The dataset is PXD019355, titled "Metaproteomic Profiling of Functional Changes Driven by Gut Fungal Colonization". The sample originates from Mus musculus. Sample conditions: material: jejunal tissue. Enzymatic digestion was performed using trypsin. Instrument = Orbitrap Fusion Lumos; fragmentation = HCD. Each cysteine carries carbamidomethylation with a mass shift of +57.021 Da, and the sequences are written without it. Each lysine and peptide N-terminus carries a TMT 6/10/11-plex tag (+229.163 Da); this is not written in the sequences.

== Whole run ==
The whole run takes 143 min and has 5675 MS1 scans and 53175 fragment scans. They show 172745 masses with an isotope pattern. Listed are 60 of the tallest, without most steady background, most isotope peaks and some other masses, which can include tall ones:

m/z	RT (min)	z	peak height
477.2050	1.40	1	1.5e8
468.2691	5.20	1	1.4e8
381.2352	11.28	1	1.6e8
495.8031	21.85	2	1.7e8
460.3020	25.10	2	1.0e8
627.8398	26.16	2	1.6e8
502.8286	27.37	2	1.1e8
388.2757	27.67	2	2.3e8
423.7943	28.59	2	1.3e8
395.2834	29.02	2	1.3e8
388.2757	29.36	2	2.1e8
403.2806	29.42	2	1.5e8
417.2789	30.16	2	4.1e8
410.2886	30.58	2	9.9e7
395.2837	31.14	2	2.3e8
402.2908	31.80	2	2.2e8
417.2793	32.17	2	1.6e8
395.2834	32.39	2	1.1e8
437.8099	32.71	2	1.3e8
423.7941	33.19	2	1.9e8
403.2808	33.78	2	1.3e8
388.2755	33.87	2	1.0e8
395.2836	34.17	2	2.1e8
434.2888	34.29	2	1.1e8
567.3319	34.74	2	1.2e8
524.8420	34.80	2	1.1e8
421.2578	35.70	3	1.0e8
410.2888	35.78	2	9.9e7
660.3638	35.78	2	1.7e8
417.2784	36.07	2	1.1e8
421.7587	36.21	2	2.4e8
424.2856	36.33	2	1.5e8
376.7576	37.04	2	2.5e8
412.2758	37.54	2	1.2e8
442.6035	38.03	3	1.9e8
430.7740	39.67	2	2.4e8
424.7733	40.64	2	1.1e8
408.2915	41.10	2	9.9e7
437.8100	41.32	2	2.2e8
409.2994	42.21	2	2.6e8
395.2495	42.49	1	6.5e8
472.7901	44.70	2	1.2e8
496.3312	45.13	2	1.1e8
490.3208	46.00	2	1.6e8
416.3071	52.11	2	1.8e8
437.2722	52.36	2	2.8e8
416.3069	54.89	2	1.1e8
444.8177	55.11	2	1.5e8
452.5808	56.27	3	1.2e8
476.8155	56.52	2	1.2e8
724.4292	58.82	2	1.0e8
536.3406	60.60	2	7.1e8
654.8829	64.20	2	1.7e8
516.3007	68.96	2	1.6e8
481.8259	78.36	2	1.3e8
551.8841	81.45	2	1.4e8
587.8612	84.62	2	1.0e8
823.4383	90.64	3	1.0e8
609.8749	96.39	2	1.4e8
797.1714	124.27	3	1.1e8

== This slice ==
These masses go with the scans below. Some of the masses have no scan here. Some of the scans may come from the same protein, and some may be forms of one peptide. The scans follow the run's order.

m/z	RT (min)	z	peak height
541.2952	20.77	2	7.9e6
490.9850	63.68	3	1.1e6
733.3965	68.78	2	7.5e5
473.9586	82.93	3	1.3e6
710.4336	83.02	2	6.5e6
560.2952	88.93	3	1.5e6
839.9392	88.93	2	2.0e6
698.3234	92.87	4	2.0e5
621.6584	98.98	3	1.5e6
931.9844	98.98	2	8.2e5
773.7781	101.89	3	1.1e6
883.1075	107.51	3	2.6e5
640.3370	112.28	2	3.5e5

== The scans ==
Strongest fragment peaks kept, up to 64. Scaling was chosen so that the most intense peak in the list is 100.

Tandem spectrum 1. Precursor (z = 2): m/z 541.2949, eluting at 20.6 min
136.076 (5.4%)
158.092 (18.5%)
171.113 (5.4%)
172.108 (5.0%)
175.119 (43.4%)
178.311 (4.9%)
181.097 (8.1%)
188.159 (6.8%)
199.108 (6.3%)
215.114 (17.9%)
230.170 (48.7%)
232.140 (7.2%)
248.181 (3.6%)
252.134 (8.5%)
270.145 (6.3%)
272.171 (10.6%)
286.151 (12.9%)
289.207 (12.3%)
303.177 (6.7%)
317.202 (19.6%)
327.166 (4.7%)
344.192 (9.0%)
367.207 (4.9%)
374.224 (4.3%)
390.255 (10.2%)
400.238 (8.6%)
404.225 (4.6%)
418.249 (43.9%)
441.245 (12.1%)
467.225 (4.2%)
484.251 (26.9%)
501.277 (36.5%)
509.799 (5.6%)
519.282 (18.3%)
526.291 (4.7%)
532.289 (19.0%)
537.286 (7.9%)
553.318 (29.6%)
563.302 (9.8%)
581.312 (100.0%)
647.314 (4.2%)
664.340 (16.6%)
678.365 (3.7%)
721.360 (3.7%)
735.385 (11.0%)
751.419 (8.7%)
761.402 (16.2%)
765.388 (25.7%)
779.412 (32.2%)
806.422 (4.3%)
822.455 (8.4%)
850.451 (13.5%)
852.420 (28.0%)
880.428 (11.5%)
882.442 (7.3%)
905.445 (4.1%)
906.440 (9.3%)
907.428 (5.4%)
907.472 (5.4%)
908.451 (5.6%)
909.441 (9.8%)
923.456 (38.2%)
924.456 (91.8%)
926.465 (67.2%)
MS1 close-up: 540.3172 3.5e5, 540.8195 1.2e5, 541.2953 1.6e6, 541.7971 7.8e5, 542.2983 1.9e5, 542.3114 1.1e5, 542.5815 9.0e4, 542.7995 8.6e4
Ion assignments:
136.076 → imm Y
158.092 → y1-NH3
171.113 → int PT-CO
175.119 → y1
181.097 → int PT-H2O
199.108 → int PT
215.114 → y2-NH3
230.170 → cleaved tag
232.140 → y2
252.134 → int PTA-H2O
270.145 → int PTA
286.151 → y3-NH3
289.207 → a1
303.177 → y3
317.202 → b1
327.166 → int PTAG
390.255 → a2
400.238 → b2-H2O
404.225 → y4
418.249 → b2
484.251 → y5-NH3
501.277 → y5
532.289 → precursor-H2O++
553.318 → a3
563.302 → b3-H2O
581.312 → b3
647.314 → y6-NH3
664.340 → y6
678.365 → b4
751.419 → a5
761.402 → b5-H2O
765.388 → y7
779.412 → b5
822.455 → a6
850.451 → b6
907.472 → b7
Assignment: STYPTAGR
How sure: 99%
Lower-ranked matches: none

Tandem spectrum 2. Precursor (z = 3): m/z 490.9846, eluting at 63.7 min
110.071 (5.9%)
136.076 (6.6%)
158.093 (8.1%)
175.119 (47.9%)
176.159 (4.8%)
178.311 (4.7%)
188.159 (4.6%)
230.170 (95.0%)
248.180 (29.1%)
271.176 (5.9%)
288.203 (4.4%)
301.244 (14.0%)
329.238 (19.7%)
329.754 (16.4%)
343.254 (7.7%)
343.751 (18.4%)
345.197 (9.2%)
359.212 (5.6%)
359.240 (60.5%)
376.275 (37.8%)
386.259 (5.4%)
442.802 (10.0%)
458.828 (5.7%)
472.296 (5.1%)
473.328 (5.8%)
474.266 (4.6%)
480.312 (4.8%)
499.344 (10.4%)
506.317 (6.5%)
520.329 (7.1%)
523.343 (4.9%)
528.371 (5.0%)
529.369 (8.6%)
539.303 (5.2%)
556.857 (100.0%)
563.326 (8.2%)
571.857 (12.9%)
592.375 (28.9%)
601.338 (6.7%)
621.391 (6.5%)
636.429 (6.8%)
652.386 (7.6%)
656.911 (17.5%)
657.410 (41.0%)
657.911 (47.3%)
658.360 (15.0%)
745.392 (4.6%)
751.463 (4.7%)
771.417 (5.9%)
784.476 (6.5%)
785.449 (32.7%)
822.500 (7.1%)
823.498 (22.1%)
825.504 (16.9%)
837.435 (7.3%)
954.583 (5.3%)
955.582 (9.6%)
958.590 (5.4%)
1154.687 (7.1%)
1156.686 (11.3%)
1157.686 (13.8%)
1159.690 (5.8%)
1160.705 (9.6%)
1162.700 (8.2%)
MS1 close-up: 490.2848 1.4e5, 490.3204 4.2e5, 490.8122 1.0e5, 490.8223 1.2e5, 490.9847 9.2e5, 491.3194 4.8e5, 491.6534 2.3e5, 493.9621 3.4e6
Ion assignments:
158.093 → y1-NH3
175.119 → y1
230.170 → cleaved tag
271.176 → y2-NH3
288.203 → y2
301.244 → a1
329.238 → b1
343.751 → b2++
359.240 → y3
442.802 → b4++
474.266 → y4
499.344 → b5++
556.857 → b6++
571.857 → y8++
592.375 → b7++
785.449 → y7
Assignment: VKPTLDALR
How sure: 99%
Lower-ranked matches: none

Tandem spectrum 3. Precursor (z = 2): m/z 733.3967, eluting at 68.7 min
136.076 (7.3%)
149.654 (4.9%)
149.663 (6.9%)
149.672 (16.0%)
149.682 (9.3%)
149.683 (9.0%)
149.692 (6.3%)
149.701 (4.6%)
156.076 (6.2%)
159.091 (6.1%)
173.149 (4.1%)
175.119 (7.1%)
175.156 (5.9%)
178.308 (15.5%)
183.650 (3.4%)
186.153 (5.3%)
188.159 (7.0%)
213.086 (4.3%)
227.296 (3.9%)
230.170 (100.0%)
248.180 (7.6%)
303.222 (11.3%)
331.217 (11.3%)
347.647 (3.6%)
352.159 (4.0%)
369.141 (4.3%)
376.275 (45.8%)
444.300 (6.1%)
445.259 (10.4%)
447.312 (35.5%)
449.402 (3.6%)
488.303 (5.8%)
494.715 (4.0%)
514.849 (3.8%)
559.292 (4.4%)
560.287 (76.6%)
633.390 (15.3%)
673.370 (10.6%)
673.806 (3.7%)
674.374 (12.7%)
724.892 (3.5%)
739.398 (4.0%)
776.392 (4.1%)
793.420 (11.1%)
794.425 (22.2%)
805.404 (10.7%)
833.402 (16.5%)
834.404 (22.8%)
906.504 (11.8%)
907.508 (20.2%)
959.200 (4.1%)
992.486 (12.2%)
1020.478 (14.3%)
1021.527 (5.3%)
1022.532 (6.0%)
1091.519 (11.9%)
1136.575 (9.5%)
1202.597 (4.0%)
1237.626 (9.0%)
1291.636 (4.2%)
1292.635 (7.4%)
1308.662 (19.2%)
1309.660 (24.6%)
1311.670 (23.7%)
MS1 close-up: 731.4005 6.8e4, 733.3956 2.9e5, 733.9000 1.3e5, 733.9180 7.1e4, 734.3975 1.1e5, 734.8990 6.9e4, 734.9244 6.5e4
Ion assignments:
159.091 → imm W
230.170 → cleaved tag
303.222 → a1
331.217 → b1
376.275 → y1
445.259 → b2
447.312 → y2
560.287 → b3
633.390 → y3
673.370 → b4
776.392 → y4-NH3
793.420 → y4
805.404 → a5
833.402 → b5
906.504 → y5
1021.527 → y6
1022.532 → y6 isotope
Assignment: TNDICWAK
How sure: 99%
Lower-ranked matches: none

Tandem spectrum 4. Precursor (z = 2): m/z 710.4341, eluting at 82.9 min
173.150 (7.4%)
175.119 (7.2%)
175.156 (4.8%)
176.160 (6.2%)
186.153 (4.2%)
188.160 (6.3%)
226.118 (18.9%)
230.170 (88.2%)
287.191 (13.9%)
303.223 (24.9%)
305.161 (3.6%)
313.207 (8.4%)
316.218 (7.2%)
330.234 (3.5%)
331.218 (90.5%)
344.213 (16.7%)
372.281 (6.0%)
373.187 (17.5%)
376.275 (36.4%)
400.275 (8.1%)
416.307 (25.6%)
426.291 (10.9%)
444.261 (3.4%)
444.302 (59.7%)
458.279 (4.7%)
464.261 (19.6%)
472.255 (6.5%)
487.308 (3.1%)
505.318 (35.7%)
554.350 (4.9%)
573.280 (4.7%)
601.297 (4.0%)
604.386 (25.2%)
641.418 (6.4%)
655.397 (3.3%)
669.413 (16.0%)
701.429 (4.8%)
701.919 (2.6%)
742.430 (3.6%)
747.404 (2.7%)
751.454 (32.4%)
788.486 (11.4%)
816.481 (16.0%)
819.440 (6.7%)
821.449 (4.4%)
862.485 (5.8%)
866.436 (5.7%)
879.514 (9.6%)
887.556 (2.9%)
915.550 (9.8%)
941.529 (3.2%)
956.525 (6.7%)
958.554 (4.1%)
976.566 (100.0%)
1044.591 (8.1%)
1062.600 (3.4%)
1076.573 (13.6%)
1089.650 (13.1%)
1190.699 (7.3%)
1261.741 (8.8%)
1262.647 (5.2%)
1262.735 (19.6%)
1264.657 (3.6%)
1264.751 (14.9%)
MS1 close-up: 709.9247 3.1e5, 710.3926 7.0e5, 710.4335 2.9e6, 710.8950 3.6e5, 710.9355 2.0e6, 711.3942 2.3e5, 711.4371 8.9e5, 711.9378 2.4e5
Ion assignments:
226.118 → int PQ
230.170 → cleaved tag
303.223 → a1
331.218 → b1
373.187 → int PQF
376.275 → y1
416.307 → a2
426.291 → b2-H2O
444.302 → b2
472.255 → int PQFV
487.308 → y2-H2O
505.318 → y2
601.297 → int PQFVE
604.386 → y3
641.418 → a4
669.413 → b4
701.429 → precursor-H2O++
701.919 → precursor-NH3++
751.454 → y4
788.486 → a5
816.481 → b5
862.485 → y5-NH3
879.514 → y5
887.556 → a6
915.550 → b6
958.554 → y6-H2O
976.566 → y6
1044.591 → b7
1089.650 → y7
Assignment: TLPQFVEK
How sure: 99%
Lower-ranked matches: none

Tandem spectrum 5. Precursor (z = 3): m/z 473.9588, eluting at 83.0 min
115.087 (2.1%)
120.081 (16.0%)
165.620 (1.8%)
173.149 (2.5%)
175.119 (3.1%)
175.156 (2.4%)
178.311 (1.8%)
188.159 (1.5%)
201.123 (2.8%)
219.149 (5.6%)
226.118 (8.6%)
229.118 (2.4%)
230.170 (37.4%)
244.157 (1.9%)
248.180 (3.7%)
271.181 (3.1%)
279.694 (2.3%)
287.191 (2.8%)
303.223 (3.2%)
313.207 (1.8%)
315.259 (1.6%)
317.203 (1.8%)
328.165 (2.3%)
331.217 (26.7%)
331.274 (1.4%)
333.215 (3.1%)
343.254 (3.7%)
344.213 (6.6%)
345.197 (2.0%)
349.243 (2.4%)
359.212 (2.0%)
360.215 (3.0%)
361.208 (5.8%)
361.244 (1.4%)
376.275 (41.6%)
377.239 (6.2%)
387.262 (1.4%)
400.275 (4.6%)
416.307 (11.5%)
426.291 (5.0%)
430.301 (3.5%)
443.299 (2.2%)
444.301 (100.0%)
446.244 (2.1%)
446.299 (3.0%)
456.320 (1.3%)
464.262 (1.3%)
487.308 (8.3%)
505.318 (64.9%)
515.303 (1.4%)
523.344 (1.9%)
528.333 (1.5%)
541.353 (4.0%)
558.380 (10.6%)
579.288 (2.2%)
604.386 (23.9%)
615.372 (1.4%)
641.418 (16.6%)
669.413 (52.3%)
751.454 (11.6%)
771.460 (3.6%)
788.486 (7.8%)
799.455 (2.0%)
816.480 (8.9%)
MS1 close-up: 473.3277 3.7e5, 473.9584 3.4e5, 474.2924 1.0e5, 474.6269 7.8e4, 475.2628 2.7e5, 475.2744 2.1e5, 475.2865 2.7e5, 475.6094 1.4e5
Same neutral mass as scan 4, in a different charge state and at about the same time. The peaks in common include that scan's b1, b2, b4, b5, y1, y2, y3 and y4.
Ion assignments:
120.081 → imm F
201.123 → int VE-CO
226.118 → int PQ
229.118 → int VE
230.170 → cleaved tag
244.157 → y2-H2O++
303.223 → a1
331.217 → b1
376.275 → y1
416.307 → a2
426.291 → b2-H2O
444.301 → b2
487.308 → y2-H2O
505.318 → y2
523.344 → b3-H2O
541.353 → b3
604.386 → y3
641.418 → a4
669.413 → b4
751.454 → y4
788.486 → a5
799.455 → b5-NH3
816.480 → b5
Assignment: TLPQFVEK
How sure: 99%
Lower-ranked matches: none

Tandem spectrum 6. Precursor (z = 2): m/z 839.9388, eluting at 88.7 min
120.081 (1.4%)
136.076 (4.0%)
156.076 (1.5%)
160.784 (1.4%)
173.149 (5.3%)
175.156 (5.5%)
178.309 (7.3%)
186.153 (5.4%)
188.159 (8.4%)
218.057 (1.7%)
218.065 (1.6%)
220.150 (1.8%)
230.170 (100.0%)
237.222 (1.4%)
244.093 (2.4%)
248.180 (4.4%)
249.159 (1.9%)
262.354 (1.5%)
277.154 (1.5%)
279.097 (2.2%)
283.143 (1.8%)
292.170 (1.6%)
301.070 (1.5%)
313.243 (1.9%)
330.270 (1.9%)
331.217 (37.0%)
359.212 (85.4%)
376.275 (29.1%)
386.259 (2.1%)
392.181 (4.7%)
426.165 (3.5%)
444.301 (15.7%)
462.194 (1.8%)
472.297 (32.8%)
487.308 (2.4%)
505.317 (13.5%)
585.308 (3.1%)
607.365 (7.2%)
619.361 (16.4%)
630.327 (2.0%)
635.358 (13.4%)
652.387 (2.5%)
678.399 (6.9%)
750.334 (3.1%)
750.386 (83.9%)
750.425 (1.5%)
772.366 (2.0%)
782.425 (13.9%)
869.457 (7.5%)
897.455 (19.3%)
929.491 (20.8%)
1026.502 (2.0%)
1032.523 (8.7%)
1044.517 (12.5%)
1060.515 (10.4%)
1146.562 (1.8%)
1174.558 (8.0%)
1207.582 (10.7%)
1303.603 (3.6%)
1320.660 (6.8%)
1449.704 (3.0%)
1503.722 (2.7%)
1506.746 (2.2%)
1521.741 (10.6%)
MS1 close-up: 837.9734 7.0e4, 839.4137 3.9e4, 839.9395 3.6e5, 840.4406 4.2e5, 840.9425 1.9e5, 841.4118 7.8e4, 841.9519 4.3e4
Ion assignments:
120.081 → imm F
136.076 → imm Y
230.170 → cleaved tag
244.093 → int NE
249.159 → int IY-CO
277.154 → int IY
279.097 → int YD
331.217 → a1
359.212 → b1
376.275 → y1
392.181 → int IYD
426.165 → int YDF
444.301 → a2
472.297 → b2
487.308 → y2-H2O
505.317 → y2
607.365 → a3
619.361 → y3
635.358 → b3
750.386 → b4
782.425 → y4
869.457 → a5
897.455 → b5
929.491 → y5
1026.502 → y6-H2O
1032.523 → a6
1044.517 → y6
1060.515 → b6
1146.562 → a7
1174.558 → b7
1207.582 → y7
1303.603 → b8
1320.660 → y8
Assignment: EIYDFYNEK
How sure: 99%
Lower-ranked matches: none

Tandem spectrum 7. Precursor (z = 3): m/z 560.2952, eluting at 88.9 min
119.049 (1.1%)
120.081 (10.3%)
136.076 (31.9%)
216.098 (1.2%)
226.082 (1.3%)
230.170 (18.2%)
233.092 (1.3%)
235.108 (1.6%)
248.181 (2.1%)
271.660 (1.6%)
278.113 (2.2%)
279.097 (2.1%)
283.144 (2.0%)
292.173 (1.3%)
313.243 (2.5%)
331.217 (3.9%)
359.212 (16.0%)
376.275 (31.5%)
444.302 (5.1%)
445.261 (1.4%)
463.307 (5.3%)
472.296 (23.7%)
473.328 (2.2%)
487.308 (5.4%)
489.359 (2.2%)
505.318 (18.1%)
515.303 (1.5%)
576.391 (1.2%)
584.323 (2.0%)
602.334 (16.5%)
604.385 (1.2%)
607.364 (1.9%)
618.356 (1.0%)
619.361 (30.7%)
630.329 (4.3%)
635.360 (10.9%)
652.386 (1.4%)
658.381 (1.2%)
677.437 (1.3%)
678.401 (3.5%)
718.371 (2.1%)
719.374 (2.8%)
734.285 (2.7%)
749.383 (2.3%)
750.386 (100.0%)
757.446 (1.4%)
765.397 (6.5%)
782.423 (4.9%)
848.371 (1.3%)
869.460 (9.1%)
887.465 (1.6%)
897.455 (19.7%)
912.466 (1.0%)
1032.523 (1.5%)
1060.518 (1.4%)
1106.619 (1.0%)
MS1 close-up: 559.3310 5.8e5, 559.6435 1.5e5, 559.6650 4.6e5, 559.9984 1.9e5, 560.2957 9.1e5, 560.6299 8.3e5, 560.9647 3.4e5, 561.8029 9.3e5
Same neutral mass as scan 6, in a different charge state and at about the same time. Recurring here: scan 6's b3, b4, b5, b6, y1, y2, y3 and y4.
Ion assignments:
120.081 → imm F
136.076 → imm Y
230.170 → cleaved tag
278.113 → int YN
279.097 → int YD
331.217 → a1
359.212 → b1
376.275 → y1
444.302 → a2
472.296 → b2
487.308 → y2-H2O
505.318 → y2
602.334 → y3-NH3
607.364 → a3
619.361 → y3
635.360 → b3
750.386 → b4
765.397 → y4-NH3
782.423 → y4
869.460 → a5
897.455 → b5
912.466 → y5-NH3
1032.523 → a6
1060.518 → b6
Assignment: EIYDFYNEK
How sure: 99%
Lower-ranked matches: none

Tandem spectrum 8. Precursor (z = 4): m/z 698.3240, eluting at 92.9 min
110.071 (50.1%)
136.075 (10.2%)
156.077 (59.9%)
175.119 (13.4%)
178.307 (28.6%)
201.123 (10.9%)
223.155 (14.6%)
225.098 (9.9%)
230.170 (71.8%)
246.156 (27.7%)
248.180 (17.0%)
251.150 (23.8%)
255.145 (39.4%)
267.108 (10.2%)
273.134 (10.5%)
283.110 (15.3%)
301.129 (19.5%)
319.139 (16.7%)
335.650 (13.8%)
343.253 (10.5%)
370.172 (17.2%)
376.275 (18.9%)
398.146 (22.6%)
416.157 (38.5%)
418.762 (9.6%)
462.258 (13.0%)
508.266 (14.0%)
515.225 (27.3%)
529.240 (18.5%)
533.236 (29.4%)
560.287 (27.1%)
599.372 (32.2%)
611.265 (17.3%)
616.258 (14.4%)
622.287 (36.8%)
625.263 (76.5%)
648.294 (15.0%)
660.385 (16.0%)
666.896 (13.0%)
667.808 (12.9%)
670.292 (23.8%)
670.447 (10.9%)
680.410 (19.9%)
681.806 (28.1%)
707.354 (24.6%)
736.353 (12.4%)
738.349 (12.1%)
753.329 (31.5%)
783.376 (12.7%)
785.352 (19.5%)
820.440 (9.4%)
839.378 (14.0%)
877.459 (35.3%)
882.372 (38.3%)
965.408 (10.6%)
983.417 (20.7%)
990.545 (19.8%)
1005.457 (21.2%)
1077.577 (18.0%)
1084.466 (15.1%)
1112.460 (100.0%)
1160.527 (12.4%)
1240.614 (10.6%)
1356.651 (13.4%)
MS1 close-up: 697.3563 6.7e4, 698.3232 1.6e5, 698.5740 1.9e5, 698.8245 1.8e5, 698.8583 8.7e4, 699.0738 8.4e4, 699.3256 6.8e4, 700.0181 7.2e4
Ion assignments:
110.071 → imm H
136.075 → imm Y
156.077 → y1
201.123 → int LS
223.155 → int HI-CO
230.170 → cleaved tag
251.150 → int HI
255.145 → y2
267.108 → int EH
273.134 → int HY-CO
301.129 → int HY
335.650 → y5++
370.172 → y3
416.157 → int HYD
462.258 → b2
515.225 → y4-H2O
529.240 → int LHYD
533.236 → y4
616.258 → b8-H2O++
622.287 → b3
625.263 → b8++
670.292 → y5
681.806 → b9++
738.349 → b10++
753.329 → b4
783.376 → y6
839.378 → b12++
882.372 → b5
965.408 → b6-H2O
983.417 → b6
1084.466 → a7
1112.460 → b7
Assignment: TMCMETEHILSDGSSVLHYDVH
How sure: 99%
Lower-ranked matches: none

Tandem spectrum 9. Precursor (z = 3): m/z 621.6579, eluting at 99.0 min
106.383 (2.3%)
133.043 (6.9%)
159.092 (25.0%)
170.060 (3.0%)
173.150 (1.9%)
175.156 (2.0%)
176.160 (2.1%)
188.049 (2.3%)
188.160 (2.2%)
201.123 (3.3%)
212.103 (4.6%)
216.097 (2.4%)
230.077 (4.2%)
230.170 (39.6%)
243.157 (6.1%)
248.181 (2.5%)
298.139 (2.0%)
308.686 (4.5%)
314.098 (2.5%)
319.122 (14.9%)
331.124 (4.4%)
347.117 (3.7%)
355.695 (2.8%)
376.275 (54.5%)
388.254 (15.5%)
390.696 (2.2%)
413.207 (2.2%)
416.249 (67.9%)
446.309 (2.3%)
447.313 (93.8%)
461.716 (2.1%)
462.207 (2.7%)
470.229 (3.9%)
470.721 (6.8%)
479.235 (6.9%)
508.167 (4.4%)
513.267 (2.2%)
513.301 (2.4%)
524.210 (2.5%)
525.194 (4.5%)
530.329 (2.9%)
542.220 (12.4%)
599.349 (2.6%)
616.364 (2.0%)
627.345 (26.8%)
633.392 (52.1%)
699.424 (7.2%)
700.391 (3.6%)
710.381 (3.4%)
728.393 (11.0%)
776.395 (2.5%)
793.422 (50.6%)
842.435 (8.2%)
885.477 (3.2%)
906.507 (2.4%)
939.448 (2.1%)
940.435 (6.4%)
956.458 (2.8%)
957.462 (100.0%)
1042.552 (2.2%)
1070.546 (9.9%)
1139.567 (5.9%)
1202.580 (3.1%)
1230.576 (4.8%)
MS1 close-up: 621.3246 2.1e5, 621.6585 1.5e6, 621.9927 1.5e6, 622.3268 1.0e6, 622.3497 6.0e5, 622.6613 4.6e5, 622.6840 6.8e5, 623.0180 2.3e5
Relative to scan 3, this peptide measures about 397.17 Da heavier. The peaks in common include that scan's y1, y2, y3, y4 and y5. Moved by the same mass: that scan's b1 to 728.393 (b4 here), b2 to 842.435 (b5 here), b3 to 957.462 (b6 here), b4 to 1070.546 (b7 here), b5 to 1230.576 (b8 here).
Ion assignments:
133.043 → imm C(cam)
159.092 → imm W
212.103 → int PN
216.097 → int NT
230.077 → int ND
230.170 → cleaved tag
308.686 → y3-NH3++
319.122 → int CW-CO
331.124 → int TND
347.117 → int CW
376.275 → y1
388.254 → a1
416.249 → b1
447.313 → y2
513.301 → b2
542.220 → int PNTND
599.349 → a3
616.364 → y3-NH3
627.345 → b3
633.392 → y3
710.381 → b4-H2O
728.393 → b4
776.395 → y4-NH3
793.422 → y4
842.435 → b5
906.507 → y5
939.448 → b6-H2O
940.435 → b6-NH3
957.462 → b6
1042.552 → a7
1070.546 → b7
1202.580 → a8
1230.576 → b8
Assignment: WPNTNDICWAK
How sure: 99%
Lower-ranked matches: none

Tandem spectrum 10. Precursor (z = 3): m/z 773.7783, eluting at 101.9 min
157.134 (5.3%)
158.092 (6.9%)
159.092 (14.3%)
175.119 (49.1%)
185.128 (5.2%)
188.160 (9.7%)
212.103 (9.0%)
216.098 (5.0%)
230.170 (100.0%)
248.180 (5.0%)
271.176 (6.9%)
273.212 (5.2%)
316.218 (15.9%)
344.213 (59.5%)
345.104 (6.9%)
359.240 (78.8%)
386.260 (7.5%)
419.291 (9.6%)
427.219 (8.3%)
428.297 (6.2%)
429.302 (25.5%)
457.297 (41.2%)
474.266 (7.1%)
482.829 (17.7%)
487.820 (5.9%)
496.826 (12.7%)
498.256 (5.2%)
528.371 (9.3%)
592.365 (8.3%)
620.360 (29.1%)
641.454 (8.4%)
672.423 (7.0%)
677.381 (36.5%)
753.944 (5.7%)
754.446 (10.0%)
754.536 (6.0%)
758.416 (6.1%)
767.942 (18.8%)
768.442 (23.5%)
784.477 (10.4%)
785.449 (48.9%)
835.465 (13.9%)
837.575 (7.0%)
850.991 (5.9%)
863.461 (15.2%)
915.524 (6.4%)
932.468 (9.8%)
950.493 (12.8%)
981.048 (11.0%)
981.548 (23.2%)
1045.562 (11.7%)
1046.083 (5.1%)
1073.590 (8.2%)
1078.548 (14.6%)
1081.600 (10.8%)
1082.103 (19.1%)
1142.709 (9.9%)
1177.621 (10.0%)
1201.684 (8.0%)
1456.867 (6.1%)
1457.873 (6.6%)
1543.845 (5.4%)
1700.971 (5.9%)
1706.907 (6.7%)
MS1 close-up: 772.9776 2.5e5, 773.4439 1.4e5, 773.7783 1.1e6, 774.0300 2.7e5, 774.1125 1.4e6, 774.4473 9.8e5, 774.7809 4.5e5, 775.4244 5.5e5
Against scan 2, this peptide measures about 848.38 Da heavier. The peaks in common include scan 2's y1, y3, y4 and y7. Shifted by that mass, divided by the ion's charge: that scan's b1 to 1177.621 (b8 here), b2++ to 767.942 (b9++ here), b6++ to 981.048 (b13++ here).
Ion assignments:
157.134 → int AL-CO
158.092 → y1-NH3
159.092 → imm W
175.119 → y1
185.128 → int AL
216.098 → int SQ
230.170 → cleaved tag
271.176 → y2-NH3
316.218 → a1
344.213 → b1
359.240 → y3
427.219 → int PTLD
429.302 → a2
457.297 → b2
474.266 → y4
498.256 → int PTLDA
592.365 → a3
620.360 → b3
672.423 → int SQVK
677.381 → b4
767.942 → b9++
768.442 → b9++ isotope
785.449 → y7
835.465 → a5
863.461 → b5
950.493 → b6
981.048 → b13++
981.548 → b13++ isotope
1078.548 → b7
1142.709 → y8
1177.621 → b8
1456.867 → y11
1457.873 → y11 isotope
Assignment: NLYGWSQVKPTLDALR
How sure: 99%
Lower-ranked matches: none

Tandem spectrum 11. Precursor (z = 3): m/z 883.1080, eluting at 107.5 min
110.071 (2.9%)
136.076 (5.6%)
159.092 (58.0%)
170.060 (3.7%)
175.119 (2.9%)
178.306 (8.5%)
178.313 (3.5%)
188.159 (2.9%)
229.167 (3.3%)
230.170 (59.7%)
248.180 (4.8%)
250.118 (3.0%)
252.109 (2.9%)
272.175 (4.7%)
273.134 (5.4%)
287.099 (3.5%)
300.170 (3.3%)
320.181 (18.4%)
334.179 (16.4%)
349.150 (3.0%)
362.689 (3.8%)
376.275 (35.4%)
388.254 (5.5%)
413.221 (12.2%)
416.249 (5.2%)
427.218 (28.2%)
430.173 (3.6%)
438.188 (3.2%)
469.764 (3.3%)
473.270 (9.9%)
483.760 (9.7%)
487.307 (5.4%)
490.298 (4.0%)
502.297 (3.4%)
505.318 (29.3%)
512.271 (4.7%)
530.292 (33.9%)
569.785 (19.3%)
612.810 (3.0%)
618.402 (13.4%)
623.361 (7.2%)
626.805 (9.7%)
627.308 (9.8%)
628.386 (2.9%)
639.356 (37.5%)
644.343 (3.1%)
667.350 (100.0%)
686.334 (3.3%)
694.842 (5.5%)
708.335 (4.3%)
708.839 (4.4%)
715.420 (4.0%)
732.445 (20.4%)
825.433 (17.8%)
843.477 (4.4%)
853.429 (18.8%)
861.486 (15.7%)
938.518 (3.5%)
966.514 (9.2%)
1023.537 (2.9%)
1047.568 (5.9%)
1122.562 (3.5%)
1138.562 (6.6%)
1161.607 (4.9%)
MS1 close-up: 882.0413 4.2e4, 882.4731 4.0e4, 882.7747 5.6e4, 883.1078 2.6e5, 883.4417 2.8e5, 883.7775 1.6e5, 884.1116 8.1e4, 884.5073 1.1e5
Ion assignments:
110.071 → imm H
136.076 → imm Y
159.092 → imm W
230.170 → cleaved tag
252.109 → int GGH
272.175 → int WL-CO
287.099 → int GDN
300.170 → int WL
334.179 → b4++
349.150 → int NYA
376.275 → y1
388.254 → a1
416.249 → b1
427.218 → b5++
430.173 → int NWE
438.188 → int GGHW
473.270 → b2
483.760 → b6++
487.307 → y2-H2O
502.297 → a3
505.318 → y2
512.271 → b7++
530.292 → b3
569.785 → b8++
618.402 → y3
626.805 → b9++
627.308 → b9++ isotope
639.356 → a4
667.350 → b4
708.335 → b10++
708.839 → b10++ isotope
715.420 → y4-NH3
732.445 → y4
825.433 → a5
843.477 → y5-H2O
853.429 → b5
861.486 → y5
938.518 → a6
966.514 → b6
1023.537 → b7
1047.568 → y6
1138.562 → b8
1161.607 → y7
Assignment: WGGHWLGDNYANWENLEK
How sure: 99%
Lower-ranked matches: none

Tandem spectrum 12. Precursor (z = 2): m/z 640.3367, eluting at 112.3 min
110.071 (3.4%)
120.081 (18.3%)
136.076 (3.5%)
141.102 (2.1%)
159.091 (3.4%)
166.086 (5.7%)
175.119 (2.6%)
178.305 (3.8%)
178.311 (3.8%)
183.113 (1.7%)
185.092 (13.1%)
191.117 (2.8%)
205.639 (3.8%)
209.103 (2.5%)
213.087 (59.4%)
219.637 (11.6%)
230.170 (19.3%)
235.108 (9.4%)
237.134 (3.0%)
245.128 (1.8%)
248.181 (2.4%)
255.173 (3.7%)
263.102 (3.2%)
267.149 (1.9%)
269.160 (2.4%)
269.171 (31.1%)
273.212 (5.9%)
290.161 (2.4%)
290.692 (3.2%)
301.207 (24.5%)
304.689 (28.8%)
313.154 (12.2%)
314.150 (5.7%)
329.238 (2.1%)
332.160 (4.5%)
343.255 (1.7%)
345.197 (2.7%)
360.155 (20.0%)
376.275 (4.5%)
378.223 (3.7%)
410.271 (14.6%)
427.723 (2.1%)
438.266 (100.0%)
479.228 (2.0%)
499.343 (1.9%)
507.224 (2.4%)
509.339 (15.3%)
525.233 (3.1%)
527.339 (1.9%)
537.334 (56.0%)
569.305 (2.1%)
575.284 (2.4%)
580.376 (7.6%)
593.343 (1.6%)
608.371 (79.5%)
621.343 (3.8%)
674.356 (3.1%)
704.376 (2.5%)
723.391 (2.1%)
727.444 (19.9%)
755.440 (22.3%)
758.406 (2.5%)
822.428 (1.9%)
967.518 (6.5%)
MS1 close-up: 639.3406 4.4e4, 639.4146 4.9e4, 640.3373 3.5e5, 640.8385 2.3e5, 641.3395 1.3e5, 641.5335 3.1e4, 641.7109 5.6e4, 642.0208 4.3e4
Ion assignments:
110.071 → imm H
120.081 → imm F
166.086 → y1
185.092 → int PD-CO
213.087 → int PD
230.170 → cleaved tag
235.108 → int DF-CO
237.134 → int HV
245.128 → int FP
263.102 → int DF
273.212 → a1
301.207 → b1
304.689 → b4++
313.154 → y2
360.155 → int FPD
378.223 → b5++
410.271 → a2
438.266 → b2
507.224 → y4-H2O
509.339 → a3
525.233 → y4
537.334 → b3
580.376 → a4
608.371 → b4
727.444 → a5
755.440 → b5
967.518 → b7
Assignment: AHVAFPDFF
How sure: 99%
Lower-ranked matches: none

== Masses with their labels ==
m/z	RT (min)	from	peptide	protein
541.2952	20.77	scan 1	STYPTAGR	Sis
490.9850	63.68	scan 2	VKPTLDALR	Sis
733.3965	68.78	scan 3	TNDICWAK	Sis
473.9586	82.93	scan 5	TLPQFVEK	Sis
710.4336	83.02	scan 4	TLPQFVEK	Sis
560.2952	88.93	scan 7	EIYDFYNEK	Sis
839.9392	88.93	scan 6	EIYDFYNEK	Sis
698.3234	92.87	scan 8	TMCMETEHILSDGSSVLHYDVH	Sis
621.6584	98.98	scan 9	WPNTNDICWAK	Sis
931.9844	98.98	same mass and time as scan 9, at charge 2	WPNTNDICWAK	Sis
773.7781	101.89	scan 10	NLYGWSQVKPTLDALR	Sis
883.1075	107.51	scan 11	WGGHWLGDNYANWENLEK	Sis
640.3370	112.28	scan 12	AHVAFPDFF	Sis

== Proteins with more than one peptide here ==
- Scans 1, 2, 3, 4, 5, 6, 7, 8, 9, 10, 11 and 12: 10 peptides of Sucrase-isomaltase, intestinal (Sis, F8VQM5). These scans cover residues 1268-1275, 1314-1324, 1349-1357, 1368-1376, 1426-1463 and 1476-1501 of its 1818 residues.